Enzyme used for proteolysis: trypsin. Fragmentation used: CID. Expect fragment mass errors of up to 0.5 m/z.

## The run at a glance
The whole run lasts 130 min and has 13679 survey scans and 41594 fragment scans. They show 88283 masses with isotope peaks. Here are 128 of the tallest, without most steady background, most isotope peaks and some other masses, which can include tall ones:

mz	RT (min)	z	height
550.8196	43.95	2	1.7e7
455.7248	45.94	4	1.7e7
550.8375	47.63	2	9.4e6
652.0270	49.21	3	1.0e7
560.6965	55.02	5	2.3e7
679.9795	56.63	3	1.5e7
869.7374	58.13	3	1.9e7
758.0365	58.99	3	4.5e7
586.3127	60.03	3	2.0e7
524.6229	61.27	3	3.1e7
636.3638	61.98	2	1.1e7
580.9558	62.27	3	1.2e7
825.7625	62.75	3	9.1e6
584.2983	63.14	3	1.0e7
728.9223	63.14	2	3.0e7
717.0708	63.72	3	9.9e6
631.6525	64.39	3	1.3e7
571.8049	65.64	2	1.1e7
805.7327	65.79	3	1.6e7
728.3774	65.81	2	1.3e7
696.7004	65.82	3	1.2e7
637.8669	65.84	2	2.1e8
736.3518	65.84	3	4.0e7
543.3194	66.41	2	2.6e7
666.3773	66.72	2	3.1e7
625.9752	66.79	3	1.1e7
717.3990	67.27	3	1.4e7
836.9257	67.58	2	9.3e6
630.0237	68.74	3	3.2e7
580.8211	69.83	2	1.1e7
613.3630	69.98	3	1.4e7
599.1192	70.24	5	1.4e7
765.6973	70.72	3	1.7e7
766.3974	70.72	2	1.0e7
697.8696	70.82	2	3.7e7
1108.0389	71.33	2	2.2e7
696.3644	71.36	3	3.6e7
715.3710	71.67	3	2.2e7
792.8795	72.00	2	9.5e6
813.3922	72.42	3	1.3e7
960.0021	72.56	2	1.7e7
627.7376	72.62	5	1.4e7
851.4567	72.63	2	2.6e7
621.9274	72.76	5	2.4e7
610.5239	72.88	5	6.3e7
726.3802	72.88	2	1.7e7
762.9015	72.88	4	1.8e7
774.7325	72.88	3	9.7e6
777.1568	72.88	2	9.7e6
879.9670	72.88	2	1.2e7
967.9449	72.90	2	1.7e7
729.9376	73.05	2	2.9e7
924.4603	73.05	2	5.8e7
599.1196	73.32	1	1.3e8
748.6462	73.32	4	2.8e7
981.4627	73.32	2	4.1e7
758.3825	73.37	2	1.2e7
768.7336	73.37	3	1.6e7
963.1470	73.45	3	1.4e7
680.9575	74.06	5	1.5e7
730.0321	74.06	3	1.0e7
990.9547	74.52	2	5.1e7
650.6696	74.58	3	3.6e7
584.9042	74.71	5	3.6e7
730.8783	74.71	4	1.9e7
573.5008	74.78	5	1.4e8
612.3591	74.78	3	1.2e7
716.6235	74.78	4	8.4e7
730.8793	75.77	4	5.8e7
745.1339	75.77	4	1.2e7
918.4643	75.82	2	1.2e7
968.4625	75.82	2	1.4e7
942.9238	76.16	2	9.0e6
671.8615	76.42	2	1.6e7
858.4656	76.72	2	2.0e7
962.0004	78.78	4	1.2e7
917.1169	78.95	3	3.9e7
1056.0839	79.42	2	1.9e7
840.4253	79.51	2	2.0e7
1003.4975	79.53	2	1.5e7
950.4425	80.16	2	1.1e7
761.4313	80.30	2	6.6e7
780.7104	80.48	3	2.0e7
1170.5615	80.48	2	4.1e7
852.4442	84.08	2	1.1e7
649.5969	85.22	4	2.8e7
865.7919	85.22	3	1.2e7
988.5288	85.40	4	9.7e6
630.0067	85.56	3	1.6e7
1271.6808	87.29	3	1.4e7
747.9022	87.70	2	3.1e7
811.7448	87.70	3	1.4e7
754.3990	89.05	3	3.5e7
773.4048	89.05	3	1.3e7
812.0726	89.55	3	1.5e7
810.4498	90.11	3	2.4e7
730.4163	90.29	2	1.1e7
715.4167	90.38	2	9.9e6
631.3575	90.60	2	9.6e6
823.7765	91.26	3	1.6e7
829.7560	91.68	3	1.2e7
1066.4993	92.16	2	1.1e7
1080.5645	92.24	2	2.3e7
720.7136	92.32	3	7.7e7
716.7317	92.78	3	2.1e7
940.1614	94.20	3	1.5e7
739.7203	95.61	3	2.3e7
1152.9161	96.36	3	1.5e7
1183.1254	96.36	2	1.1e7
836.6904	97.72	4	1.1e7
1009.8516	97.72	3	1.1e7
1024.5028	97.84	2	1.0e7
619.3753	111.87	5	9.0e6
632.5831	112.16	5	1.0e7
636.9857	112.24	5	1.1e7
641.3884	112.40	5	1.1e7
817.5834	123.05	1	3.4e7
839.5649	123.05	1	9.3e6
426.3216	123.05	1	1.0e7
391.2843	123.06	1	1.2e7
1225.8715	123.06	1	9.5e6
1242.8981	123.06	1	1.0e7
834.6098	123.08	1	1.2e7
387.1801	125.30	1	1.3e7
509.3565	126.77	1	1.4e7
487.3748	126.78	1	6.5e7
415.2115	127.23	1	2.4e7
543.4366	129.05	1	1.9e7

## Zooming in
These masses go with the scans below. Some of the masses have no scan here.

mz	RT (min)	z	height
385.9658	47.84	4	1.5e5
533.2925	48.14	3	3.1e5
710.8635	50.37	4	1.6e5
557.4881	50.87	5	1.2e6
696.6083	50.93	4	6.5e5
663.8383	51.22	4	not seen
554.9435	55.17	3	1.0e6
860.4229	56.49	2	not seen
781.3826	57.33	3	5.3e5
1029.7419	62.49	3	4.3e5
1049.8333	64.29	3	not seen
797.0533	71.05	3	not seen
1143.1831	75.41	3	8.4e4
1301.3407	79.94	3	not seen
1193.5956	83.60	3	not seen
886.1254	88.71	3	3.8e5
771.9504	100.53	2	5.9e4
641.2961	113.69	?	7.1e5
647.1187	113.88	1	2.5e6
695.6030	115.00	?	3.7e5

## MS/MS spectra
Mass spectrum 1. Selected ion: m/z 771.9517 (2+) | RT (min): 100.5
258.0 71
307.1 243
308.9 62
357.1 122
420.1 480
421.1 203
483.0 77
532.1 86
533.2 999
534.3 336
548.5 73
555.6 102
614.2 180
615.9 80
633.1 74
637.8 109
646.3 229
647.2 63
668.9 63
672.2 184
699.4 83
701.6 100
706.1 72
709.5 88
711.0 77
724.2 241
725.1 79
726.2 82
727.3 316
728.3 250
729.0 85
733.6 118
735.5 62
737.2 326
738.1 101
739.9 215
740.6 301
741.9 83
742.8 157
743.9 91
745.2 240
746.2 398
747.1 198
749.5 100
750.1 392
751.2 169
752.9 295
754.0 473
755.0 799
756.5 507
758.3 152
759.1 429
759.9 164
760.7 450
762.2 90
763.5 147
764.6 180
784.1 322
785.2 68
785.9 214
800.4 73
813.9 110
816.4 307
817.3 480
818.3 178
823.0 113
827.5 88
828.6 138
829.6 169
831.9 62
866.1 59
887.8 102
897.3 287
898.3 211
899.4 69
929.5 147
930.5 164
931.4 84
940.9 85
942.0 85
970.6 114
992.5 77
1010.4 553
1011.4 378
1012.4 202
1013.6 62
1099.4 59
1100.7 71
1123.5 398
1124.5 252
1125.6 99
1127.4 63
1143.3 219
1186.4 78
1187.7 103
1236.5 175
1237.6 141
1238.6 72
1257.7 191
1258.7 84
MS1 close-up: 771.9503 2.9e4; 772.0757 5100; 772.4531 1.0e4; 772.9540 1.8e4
Match: (+57.02)-DIASGLIGLLLIC(+57.02)K
Confidence in the match: leaning
Other possibilities: none
Ion assignments:
| m/z | ion |
|---|---|
| 258.0 | a2 |
| 307.1 | y2 |
| 357.1 | b3 |
| 420.1 | y3 |
| 483.0 | b5-H2O |
| 533.2 | y4 |
| 534.3 | y4 isotope |
| 614.2 | b6 |
| 646.3 | y5 |
| 647.2 | y5 isotope |
| 727.3 | b7 |
| 816.4 | y7 |
| 897.3 | b9 |
| 898.3 | b9 isotope |
| 929.5 | y8 |
| 992.5 | b10-H2O |
| 1010.4 | b10 |
| 1011.4 | b10 isotope |
| 1123.5 | b11 |
| 1124.5 | b11 isotope |
| 1236.5 | b12 |
| 1237.6 | b12 isotope |
| 1257.7 | y12 |
| 1258.7 | y12 isotope |

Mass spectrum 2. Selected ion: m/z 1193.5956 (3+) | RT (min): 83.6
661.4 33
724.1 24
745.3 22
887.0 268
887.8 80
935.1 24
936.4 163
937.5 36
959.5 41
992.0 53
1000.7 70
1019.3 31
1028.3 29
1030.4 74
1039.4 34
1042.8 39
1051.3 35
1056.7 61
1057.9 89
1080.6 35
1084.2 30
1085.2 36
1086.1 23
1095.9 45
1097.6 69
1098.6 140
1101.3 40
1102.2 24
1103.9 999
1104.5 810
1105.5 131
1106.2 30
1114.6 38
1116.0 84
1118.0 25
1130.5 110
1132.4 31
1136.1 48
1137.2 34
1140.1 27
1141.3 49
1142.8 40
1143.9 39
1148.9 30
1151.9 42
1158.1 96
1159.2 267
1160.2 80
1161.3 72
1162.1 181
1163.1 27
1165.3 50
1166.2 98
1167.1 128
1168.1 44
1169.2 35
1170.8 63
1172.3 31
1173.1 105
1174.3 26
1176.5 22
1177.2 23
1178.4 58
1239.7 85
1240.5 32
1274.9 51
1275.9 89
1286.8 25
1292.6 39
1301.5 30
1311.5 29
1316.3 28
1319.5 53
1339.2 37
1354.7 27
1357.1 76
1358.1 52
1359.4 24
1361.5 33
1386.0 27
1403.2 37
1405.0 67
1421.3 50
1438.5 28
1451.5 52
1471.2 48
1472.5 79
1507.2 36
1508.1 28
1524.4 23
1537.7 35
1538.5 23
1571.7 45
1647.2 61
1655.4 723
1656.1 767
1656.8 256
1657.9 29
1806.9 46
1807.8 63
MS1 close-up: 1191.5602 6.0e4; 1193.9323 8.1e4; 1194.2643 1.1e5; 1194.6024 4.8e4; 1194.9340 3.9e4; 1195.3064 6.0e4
Match: (+57.02)-VLPAQATEYAFAFIQVPQDEDARTDAVDSVVR
Confidence in the match: leaning
Other possibilities: none
Ion assignments:
| m/z | ion |
|---|---|
| 745.3 | y7 |
| 887.0 | y16++ |
| 936.4 | y17++ |
| 1030.4 | b9 |
| 1103.9 | y30+++ |
| 1130.5 | y20++ |
| 1166.2 | y21++ |
| 1239.7 | y22++ |
| 1319.5 | b12 |
| 1421.3 | y25++ |
| 1655.4 | y30++ |
| 1806.9 | b16 |
| 1807.8 | b16 isotope |

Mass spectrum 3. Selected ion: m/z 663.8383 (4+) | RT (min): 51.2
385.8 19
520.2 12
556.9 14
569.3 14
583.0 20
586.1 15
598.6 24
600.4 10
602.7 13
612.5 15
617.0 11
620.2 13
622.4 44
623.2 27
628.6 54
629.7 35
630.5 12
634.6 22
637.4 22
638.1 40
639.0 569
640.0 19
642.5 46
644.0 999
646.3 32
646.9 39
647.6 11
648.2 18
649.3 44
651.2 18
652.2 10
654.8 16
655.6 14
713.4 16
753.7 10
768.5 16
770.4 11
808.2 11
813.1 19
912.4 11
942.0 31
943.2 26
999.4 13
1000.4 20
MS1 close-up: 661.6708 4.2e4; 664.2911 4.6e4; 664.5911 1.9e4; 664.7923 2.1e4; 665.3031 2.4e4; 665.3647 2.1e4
Match: (+57.02)-YKGQHVPGSPFQFTVGPLGEGGAHK
Confidence in the match: doubtful
Other possibilities: YKGQH(+57.02)VPGSPFQFTVGPLGEGGAHK - doubtful
Ion assignments, taking the likeliest candidate:
| m/z | ion |
|---|---|
| 637.4 | y7-H2O |
| 942.0 | y19++ |

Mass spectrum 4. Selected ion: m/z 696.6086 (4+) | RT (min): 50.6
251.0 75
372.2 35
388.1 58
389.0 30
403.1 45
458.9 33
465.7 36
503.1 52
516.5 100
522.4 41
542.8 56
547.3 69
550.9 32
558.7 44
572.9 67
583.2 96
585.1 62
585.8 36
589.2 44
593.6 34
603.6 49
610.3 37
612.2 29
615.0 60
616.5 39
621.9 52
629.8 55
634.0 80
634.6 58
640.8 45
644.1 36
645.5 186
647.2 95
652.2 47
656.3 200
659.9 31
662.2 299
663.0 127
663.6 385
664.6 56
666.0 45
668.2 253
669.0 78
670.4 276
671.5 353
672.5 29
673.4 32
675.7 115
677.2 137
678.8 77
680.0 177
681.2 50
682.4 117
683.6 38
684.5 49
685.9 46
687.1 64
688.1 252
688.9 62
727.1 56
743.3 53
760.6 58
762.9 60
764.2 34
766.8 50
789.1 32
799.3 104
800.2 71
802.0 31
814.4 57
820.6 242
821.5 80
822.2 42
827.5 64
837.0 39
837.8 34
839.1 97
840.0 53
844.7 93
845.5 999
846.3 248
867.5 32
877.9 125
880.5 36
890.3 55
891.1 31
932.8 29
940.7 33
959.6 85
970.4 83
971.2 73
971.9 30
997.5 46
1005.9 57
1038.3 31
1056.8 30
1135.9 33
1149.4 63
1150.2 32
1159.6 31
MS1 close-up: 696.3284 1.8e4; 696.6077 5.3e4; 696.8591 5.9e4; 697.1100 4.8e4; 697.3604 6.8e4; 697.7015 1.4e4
Match: LHHVSSLAWLDEHTLVTTSHDASVK
Confidence in the match: confident
Other possibilities: none
Ion assignments:
| m/z | ion |
|---|---|
| 516.5 | b9++ |
| 647.2 | y17+++ |
| 656.3 | y6 |
| 743.3 | y7 |
| 820.6 | y15++ |
| 844.7 | y8 |
| 845.5 | b8 |
| 970.4 | b17++ or y17++ |

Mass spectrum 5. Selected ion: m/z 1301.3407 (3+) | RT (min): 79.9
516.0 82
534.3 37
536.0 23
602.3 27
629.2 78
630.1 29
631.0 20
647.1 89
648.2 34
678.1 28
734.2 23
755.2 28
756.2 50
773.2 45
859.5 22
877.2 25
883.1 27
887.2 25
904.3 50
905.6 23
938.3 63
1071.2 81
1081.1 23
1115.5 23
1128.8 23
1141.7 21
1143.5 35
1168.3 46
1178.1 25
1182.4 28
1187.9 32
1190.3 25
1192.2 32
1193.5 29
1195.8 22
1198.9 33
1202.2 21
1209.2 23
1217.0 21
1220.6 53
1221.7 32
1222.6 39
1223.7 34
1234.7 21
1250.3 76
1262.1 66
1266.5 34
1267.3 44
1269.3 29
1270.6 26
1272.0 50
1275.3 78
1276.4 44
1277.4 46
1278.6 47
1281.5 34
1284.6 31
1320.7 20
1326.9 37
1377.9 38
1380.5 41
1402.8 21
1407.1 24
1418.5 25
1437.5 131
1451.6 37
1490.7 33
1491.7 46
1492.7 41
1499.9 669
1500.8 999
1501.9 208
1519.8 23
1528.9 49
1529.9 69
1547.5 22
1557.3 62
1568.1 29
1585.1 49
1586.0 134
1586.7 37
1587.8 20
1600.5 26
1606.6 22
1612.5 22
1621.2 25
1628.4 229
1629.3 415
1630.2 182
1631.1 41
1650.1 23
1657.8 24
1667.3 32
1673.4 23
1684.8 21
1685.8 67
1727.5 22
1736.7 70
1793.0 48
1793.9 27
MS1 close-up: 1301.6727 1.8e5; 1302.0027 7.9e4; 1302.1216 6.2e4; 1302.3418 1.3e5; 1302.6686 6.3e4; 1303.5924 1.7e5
Match: (+57.02)-C(+57.02)TNTISGIPFNSISLVNVYRPGVHC(+57.02)ADVEVIATLK
Confidence in the match: tentative
Other possibilities: none
Ion assignments:
| m/z | ion |
|---|---|
| 516.0 | b4-H2O |
| 629.2 | b5-H2O |
| 647.1 | b5 |
| 648.2 | b5 isotope |
| 734.2 | b6 |
| 904.3 | b8 |
| 1071.2 | y19++ |
| 1220.6 | y22++ |
| 1320.7 | y24++ |
| 1437.5 | y13-NH3 |
| 1499.9 | y27++ |
| 1628.4 | y30++ |
| 1629.3 | b29++ |
| 1684.8 | y31++ |

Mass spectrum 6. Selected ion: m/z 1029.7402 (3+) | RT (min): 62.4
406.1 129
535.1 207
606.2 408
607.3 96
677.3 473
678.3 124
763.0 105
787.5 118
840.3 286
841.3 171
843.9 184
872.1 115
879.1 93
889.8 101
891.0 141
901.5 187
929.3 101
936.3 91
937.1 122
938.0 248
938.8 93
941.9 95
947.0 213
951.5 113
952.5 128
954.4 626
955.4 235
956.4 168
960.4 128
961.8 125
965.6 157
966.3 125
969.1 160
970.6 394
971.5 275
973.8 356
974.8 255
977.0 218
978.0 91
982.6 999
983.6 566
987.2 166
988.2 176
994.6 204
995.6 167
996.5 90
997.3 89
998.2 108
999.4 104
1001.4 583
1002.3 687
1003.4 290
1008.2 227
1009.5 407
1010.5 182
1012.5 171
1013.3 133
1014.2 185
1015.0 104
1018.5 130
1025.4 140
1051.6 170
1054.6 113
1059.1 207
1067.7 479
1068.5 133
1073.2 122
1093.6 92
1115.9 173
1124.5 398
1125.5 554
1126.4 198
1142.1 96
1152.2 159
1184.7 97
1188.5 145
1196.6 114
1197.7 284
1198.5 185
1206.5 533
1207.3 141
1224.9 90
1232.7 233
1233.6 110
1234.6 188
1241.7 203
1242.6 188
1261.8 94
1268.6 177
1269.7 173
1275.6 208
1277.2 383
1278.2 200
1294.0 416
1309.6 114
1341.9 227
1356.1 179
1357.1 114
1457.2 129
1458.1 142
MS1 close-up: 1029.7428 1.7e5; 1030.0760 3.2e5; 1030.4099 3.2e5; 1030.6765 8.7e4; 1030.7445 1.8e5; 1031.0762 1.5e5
Match: YDVC(+57.02)SC(+57.02)SDSRDC(+57.02)LC(+57.02)NAVANYAAEC(+57.02)AR
Confidence in the match: confident
Other possibilities: none
Ion assignments:
| m/z | ion |
|---|---|
| 406.1 | y3 |
| 535.1 | y4 |
| 606.2 | y5 |
| 607.3 | y5 isotope |
| 677.3 | y6 |
| 678.3 | y6 isotope |
| 840.3 | y7 |
| 841.3 | y7 isotope |
| 872.1 | y15++ or b7 |
| 889.8 | b14++ |
| 929.3 | y16++ |
| 947.0 | b15++ |
| 954.4 | y8 |
| 955.4 | y8 isotope |
| 982.6 | b16++ |
| 987.2 | b8 |
| 1025.4 | y9 |
| 1067.7 | b18++ |
| 1124.5 | y10 |
| 1152.2 | y20++ |
| 1241.7 | b21++ |
| 1275.6 | y22++ |
| 1277.2 | b22++ |
| 1309.6 | y12 |
| 1457.2 | b25++ |

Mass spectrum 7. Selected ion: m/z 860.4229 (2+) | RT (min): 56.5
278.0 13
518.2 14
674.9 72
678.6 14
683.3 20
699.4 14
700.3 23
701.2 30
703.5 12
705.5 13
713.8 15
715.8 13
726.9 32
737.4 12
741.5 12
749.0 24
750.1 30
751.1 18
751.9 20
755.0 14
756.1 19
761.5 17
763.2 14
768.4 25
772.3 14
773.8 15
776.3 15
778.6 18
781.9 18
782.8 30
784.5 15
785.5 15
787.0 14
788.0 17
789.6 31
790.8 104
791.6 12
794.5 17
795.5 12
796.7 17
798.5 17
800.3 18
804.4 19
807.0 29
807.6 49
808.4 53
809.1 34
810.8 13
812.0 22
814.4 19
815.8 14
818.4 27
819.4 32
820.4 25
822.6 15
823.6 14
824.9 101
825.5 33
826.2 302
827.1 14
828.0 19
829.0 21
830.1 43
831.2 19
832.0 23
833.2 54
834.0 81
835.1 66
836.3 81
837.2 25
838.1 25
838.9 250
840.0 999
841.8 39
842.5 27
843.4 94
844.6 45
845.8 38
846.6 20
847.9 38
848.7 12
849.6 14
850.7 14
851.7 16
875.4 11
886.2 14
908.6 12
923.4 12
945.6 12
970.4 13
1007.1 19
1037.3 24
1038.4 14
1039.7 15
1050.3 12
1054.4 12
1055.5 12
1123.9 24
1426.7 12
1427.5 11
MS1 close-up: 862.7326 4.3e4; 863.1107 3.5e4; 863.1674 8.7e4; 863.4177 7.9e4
Match: (+57.02)-YGLFKEQNPYEKF
Confidence in the match: doubtful
Other possibilities: none
Ion assignments:
| m/z | ion |
|---|---|
| 683.3 | y5 |

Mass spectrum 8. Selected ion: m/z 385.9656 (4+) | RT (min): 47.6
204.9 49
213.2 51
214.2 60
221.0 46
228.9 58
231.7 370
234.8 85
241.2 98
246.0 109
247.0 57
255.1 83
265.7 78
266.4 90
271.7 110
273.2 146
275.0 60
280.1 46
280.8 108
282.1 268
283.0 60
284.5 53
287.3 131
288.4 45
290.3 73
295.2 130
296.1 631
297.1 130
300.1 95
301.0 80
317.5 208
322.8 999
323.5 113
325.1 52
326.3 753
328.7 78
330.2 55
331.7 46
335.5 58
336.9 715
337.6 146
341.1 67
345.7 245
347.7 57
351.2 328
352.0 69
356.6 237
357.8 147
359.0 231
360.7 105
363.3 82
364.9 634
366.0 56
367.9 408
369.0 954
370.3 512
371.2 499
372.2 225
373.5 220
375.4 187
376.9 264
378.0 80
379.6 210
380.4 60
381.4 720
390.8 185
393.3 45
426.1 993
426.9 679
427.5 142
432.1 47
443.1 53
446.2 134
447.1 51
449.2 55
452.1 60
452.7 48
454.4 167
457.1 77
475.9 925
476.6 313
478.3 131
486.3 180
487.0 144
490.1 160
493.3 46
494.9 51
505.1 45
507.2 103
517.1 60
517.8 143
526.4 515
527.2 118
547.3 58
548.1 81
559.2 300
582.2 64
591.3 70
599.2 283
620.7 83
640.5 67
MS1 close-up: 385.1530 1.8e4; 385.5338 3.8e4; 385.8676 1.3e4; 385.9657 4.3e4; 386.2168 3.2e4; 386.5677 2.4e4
Match: GRYLTVAC(+57.02)IFRGK
Confidence in the match: confident
Other possibilities: none
Ion assignments:
| m/z | ion |
|---|---|
| 214.2 | b2 |
| 381.4 | b7++ |
| 390.8 | y6++ |
| 426.1 | y7++ |
| 475.9 | y8++ |
| 507.2 | y4 |
| 526.4 | y9++ |

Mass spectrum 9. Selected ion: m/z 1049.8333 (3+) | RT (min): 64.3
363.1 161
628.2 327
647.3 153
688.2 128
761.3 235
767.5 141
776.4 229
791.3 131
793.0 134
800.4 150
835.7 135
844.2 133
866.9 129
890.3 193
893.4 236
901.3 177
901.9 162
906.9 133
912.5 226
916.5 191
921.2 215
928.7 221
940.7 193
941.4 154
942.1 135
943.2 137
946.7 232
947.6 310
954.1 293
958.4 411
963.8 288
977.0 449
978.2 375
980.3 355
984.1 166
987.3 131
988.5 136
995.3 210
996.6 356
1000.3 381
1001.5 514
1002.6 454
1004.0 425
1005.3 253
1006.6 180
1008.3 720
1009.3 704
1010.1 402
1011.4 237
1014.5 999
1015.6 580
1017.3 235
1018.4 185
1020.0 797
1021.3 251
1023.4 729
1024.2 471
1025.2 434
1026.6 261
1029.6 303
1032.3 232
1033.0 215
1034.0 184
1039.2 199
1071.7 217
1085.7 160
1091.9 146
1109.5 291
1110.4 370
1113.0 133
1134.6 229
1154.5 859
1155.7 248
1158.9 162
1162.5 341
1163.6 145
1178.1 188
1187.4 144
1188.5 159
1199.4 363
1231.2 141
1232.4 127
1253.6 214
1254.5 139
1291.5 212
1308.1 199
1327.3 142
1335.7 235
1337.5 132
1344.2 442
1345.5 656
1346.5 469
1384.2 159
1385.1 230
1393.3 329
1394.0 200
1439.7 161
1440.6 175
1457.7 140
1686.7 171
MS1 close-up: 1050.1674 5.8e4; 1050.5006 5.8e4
Match: (+57.02)-VITNQYNSPTGLYSSENISNFNNAVESK
Confidence in the match: tentative
Other possibilities: none
Ion assignments:
| m/z | ion |
|---|---|
| 363.1 | y3 |
| 647.3 | y6 |
| 761.3 | y7 |
| 776.4 | b6 |
| 890.3 | b7 or y8-H2O |
| 901.9 | y16++ |
| 958.4 | y17++ |
| 963.8 | b17++ |
| 987.3 | y18++ |
| 1020.0 | b18++ |
| 1109.5 | y10 |
| 1232.4 | b11 |
| 1308.1 | b23++ |
| 1345.5 | b12 |
| 1346.5 | b12 isotope |
| 1384.2 | b25-H2O++ |
| 1393.3 | b25++ |
| 1439.7 | y26++ |
| 1457.7 | b26++ |

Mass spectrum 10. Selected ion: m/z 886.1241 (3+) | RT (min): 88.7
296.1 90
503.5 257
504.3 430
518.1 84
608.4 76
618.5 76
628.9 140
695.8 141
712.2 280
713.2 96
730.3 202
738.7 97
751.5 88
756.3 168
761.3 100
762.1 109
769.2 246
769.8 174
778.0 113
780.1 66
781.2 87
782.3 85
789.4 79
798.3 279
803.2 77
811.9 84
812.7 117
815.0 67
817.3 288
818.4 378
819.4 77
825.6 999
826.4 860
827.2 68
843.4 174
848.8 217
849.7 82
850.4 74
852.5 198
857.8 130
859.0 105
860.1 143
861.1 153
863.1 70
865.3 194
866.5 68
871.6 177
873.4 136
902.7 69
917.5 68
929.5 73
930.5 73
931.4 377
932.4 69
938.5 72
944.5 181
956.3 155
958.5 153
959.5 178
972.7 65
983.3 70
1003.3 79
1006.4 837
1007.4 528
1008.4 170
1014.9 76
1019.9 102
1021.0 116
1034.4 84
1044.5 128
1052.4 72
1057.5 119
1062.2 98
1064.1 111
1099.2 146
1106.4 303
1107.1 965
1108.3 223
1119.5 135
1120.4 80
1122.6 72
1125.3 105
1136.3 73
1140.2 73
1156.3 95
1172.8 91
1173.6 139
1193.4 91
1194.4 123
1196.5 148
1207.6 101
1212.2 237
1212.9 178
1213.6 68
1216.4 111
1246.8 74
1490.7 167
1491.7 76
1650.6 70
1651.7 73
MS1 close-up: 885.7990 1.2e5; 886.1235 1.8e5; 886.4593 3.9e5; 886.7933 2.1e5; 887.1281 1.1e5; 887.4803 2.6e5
Match: GASENSFQQLAKEFLPQYSALISK
Confidence in the match: fairly confident
Other possibilities: none
Ion assignments:
| m/z | ion |
|---|---|
| 618.5 | y6 |
| 695.8 | b13++ |
| 769.8 | b14++ |
| 781.2 | y7 |
| 798.3 | y14++ |
| 803.2 | b8-H2O |
| 825.6 | b15++ |
| 929.5 | b17-H2O++ |
| 931.4 | b9-H2O |
| 938.5 | b17++ |
| 1006.4 | y9 |
| 1007.4 | y9 isotope |
| 1019.9 | b18++ |
| 1044.5 | b10-H2O |
| 1099.2 | b20++ |
| 1119.5 | y10 |
| 1120.4 | y10 isotope |
| 1212.2 | b22++ or y21-H2O++ |
| 1246.8 | b23-H2O++ |

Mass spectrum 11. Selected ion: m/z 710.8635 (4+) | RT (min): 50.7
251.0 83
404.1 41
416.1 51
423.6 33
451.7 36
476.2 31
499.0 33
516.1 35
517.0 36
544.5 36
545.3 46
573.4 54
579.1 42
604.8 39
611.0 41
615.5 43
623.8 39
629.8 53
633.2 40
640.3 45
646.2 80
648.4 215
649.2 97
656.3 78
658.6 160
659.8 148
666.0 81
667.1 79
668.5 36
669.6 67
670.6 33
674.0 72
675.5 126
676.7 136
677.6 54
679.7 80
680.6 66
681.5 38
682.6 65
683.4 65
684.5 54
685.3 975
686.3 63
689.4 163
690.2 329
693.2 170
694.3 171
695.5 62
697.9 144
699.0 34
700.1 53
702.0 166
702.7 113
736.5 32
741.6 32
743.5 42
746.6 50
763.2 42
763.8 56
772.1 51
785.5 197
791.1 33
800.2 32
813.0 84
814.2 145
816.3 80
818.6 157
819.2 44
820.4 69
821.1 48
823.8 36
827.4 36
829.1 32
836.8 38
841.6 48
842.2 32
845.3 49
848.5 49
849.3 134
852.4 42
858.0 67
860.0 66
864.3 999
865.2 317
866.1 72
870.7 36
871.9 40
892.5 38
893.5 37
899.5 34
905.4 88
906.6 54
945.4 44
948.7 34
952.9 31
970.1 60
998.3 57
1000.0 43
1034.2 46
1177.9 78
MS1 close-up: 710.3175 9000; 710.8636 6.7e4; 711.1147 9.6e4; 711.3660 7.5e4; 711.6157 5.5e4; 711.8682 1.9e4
Match: no reliable match

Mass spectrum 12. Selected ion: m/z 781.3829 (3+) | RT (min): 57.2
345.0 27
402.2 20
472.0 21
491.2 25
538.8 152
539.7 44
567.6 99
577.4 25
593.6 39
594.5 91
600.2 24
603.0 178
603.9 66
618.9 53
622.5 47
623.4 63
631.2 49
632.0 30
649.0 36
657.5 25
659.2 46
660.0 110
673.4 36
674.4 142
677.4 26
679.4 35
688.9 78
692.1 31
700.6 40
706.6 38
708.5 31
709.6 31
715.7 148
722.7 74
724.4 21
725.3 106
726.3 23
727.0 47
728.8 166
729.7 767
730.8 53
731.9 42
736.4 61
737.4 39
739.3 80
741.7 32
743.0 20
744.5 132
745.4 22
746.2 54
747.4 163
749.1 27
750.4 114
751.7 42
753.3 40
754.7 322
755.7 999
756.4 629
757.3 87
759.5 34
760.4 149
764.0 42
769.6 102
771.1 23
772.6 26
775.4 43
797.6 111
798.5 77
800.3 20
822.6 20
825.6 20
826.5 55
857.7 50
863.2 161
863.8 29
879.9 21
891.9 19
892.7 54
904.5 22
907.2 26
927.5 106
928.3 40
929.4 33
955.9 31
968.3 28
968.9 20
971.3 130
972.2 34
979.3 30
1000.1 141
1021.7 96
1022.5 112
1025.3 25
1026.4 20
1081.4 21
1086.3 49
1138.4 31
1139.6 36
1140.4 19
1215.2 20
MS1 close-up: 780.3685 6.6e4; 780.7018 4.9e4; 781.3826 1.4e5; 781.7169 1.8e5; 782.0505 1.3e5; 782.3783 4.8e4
Match: (+57.02)-GGETSEMYLIQPDTSIKPYR
Confidence in the match: doubtful
Other possibilities: none
Ion assignments:
| m/z | ion |
|---|---|
| 402.2 | b4 |
| 538.8 | y9++ |
| 603.0 | y10++ |
| 715.7 | y12++ |
| 797.6 | y13++ |
| 863.2 | y14++ |
| 927.5 | y15++ |
| 971.3 | y16++ |
| 1021.7 | y17++ |
| 1025.3 | b9 |
| 1026.4 | b9 isotope |
| 1138.4 | b10 |

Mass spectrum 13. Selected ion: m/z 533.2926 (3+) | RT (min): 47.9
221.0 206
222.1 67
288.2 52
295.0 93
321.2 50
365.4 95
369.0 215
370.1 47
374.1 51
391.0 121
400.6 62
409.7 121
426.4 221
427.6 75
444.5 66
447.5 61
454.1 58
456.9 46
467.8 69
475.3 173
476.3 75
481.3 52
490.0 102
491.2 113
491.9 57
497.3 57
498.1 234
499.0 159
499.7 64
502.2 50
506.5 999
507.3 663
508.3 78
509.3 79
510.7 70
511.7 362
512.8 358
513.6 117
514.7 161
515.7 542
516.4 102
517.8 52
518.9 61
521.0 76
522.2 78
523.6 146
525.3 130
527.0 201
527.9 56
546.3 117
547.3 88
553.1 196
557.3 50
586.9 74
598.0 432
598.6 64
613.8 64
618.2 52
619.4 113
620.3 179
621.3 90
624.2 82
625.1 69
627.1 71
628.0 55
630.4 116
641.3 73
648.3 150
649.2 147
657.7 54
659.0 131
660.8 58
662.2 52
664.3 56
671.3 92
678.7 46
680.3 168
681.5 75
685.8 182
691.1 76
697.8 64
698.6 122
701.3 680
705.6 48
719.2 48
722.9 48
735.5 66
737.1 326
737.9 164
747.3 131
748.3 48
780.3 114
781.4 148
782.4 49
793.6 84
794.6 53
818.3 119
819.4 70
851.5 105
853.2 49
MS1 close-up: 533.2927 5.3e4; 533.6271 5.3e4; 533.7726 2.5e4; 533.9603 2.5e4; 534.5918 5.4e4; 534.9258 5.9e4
Match: (+57.02)-GRYLTVAC(+57.02)IFRGK
Confidence in the match: tentative
Other possibilities: none
Ion assignments:
| m/z | ion |
|---|---|
| 391.0 | y6++ |
| 409.7 | b7++ |
| 426.4 | y7++ |
| 546.3 | b9++ |
| 648.3 | b5 |
| 747.3 | b6 |
| 748.3 | b6 isotope |
| 780.3 | y6 |
| 818.3 | b7 |
| 819.4 | b7 isotope |
| 851.5 | y7 |

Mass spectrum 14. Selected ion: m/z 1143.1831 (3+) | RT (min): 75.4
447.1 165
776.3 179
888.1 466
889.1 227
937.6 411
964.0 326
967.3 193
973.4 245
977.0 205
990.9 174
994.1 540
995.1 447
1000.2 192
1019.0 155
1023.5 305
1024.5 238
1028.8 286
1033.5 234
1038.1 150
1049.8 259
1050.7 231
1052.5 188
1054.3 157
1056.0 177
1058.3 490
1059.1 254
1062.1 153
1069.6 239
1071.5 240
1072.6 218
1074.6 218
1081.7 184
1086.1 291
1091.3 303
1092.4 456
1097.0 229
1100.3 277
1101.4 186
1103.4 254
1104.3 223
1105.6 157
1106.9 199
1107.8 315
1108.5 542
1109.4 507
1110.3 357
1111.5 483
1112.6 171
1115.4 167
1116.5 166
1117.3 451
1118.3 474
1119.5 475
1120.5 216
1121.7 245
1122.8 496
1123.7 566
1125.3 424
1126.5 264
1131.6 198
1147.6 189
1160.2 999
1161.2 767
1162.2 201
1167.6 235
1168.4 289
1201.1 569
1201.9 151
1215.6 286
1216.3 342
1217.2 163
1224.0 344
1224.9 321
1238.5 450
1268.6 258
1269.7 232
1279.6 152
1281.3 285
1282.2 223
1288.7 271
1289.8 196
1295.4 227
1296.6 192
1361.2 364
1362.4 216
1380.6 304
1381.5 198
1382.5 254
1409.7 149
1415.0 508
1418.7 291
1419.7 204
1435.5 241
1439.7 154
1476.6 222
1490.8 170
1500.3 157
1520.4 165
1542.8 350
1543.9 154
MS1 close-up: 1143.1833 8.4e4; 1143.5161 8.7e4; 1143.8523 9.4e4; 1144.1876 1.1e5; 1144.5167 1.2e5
Match: ESESC(+57.02)DC(+57.02)LQGFQIVH(+57.02)SLGGGTGSGMGTLLMNK
Confidence in the match: doubtful
Other possibilities: ESESC(+57.02)DC(+57.02)LQGFQIVHSLGGGTGSGM(+57.02)GTLLMNK - doubtful
Ion assignments, taking the likeliest candidate:
| m/z | ion |
|---|---|
| 776.3 | y7 |
| 888.1 | y18++ |
| 937.6 | y19++ |
| 994.1 | y20++ |
| 1058.3 | y21++ |
| 1081.7 | b19++ |
| 1108.5 | y11 |
| 1131.6 | y22++ |
| 1160.2 | y23++ |
| 1224.0 | y24++ |
| 1380.6 | y15 |
| 1381.5 | y15 isotope |

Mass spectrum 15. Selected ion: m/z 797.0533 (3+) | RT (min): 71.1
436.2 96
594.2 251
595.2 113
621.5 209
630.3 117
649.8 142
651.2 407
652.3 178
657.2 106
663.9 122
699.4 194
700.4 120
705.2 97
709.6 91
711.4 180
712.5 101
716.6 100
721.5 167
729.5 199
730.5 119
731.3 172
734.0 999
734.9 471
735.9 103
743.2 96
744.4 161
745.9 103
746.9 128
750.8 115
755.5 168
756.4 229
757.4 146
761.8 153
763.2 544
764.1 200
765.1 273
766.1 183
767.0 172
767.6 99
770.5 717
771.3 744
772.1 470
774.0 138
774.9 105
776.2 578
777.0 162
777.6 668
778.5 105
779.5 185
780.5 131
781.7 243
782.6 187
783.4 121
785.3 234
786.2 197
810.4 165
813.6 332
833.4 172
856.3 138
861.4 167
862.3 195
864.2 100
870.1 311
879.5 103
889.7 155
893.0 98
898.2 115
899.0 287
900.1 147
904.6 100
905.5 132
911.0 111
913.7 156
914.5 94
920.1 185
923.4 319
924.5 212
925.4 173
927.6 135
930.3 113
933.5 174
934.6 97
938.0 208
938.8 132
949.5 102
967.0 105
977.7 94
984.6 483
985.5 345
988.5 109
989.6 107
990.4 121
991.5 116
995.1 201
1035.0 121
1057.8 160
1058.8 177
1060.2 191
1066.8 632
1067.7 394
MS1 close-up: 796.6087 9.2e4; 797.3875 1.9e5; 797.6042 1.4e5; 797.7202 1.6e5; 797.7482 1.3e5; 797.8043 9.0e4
Match: unassigned

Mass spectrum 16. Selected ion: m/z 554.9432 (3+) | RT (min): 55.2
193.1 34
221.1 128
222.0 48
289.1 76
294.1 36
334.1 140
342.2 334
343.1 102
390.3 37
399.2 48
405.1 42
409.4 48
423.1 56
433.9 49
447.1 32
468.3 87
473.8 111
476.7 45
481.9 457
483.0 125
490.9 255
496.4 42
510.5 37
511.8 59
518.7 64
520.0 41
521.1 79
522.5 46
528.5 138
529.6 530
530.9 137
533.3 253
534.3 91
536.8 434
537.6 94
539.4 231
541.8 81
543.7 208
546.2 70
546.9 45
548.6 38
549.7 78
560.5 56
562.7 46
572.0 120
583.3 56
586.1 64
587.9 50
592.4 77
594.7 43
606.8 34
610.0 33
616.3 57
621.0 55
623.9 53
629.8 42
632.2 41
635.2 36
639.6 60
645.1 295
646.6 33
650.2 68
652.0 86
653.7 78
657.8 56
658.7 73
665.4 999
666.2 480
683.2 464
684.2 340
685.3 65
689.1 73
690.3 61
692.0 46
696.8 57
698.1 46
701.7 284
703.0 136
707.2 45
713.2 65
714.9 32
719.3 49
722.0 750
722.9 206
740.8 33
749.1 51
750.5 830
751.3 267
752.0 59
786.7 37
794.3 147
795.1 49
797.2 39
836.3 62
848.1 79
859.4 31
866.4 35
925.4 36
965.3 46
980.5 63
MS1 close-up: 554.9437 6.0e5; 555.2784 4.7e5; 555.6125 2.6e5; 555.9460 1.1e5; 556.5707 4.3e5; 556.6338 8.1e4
Match: YGLFKEQNPYEKF
Confidence in the match: confident
Other possibilities: none
Ion assignments:
| m/z | ion |
|---|---|
| 221.1 | b2 |
| 294.1 | y2 |
| 334.1 | b3 |
| 342.2 | y5++ |
| 423.1 | y3 |
| 481.9 | b8-H2O++ or y11+++ |
| 490.9 | b8++ |
| 539.4 | b9++ |
| 665.4 | y10++ |
| 683.2 | y5 |
| 722.0 | y11++ |
| 750.5 | y12++ |
| 866.4 | b7 |
| 925.4 | y7 |
| 980.5 | b8 |

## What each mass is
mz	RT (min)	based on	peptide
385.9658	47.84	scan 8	GRYLTVAC(+57.02)IFRGK
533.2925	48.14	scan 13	(+57.02)-GRYLTVAC(+57.02)IFRGK (only a guess)
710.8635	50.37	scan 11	unlabelled
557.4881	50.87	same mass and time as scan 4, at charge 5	LHHVSSLAWLDEHTLVTTSHDASVK
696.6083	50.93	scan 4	LHHVSSLAWLDEHTLVTTSHDASVK
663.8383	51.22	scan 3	(+57.02)-YKGQHVPGSPFQFTVGPLGEGGAHK (only a guess)
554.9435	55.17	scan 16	YGLFKEQNPYEKF
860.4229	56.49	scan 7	(+57.02)-YGLFKEQNPYEKF (only a guess)
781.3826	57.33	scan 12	(+57.02)-GGETSEMYLIQPDTSIKPYR (only a guess)
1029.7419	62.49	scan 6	YDVC(+57.02)SC(+57.02)SDSRDC(+57.02)LC(+57.02)NAVANYAAEC(+57.02)AR
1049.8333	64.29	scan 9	(+57.02)-VITNQYNSPTGLYSSENISNFNNAVESK (only a guess)
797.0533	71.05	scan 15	unlabelled
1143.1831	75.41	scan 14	ESESC(+57.02)DC(+57.02)LQGFQIVH(+57.02)SLGGGTGSGMGTLLMNK (only a guess)
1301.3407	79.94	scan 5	(+57.02)-C(+57.02)TNTISGIPFNSISLVNVYRPGVHC(+57.02)ADVEVIATLK (only a guess)
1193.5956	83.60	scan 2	(+57.02)-VLPAQATEYAFAFIQVPQDEDARTDAVDSVVR (uncertain)
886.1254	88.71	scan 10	GASENSFQQLAKEFLPQYSALISK
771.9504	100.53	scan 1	(+57.02)-DIASGLIGLLLIC(+57.02)K (uncertain)
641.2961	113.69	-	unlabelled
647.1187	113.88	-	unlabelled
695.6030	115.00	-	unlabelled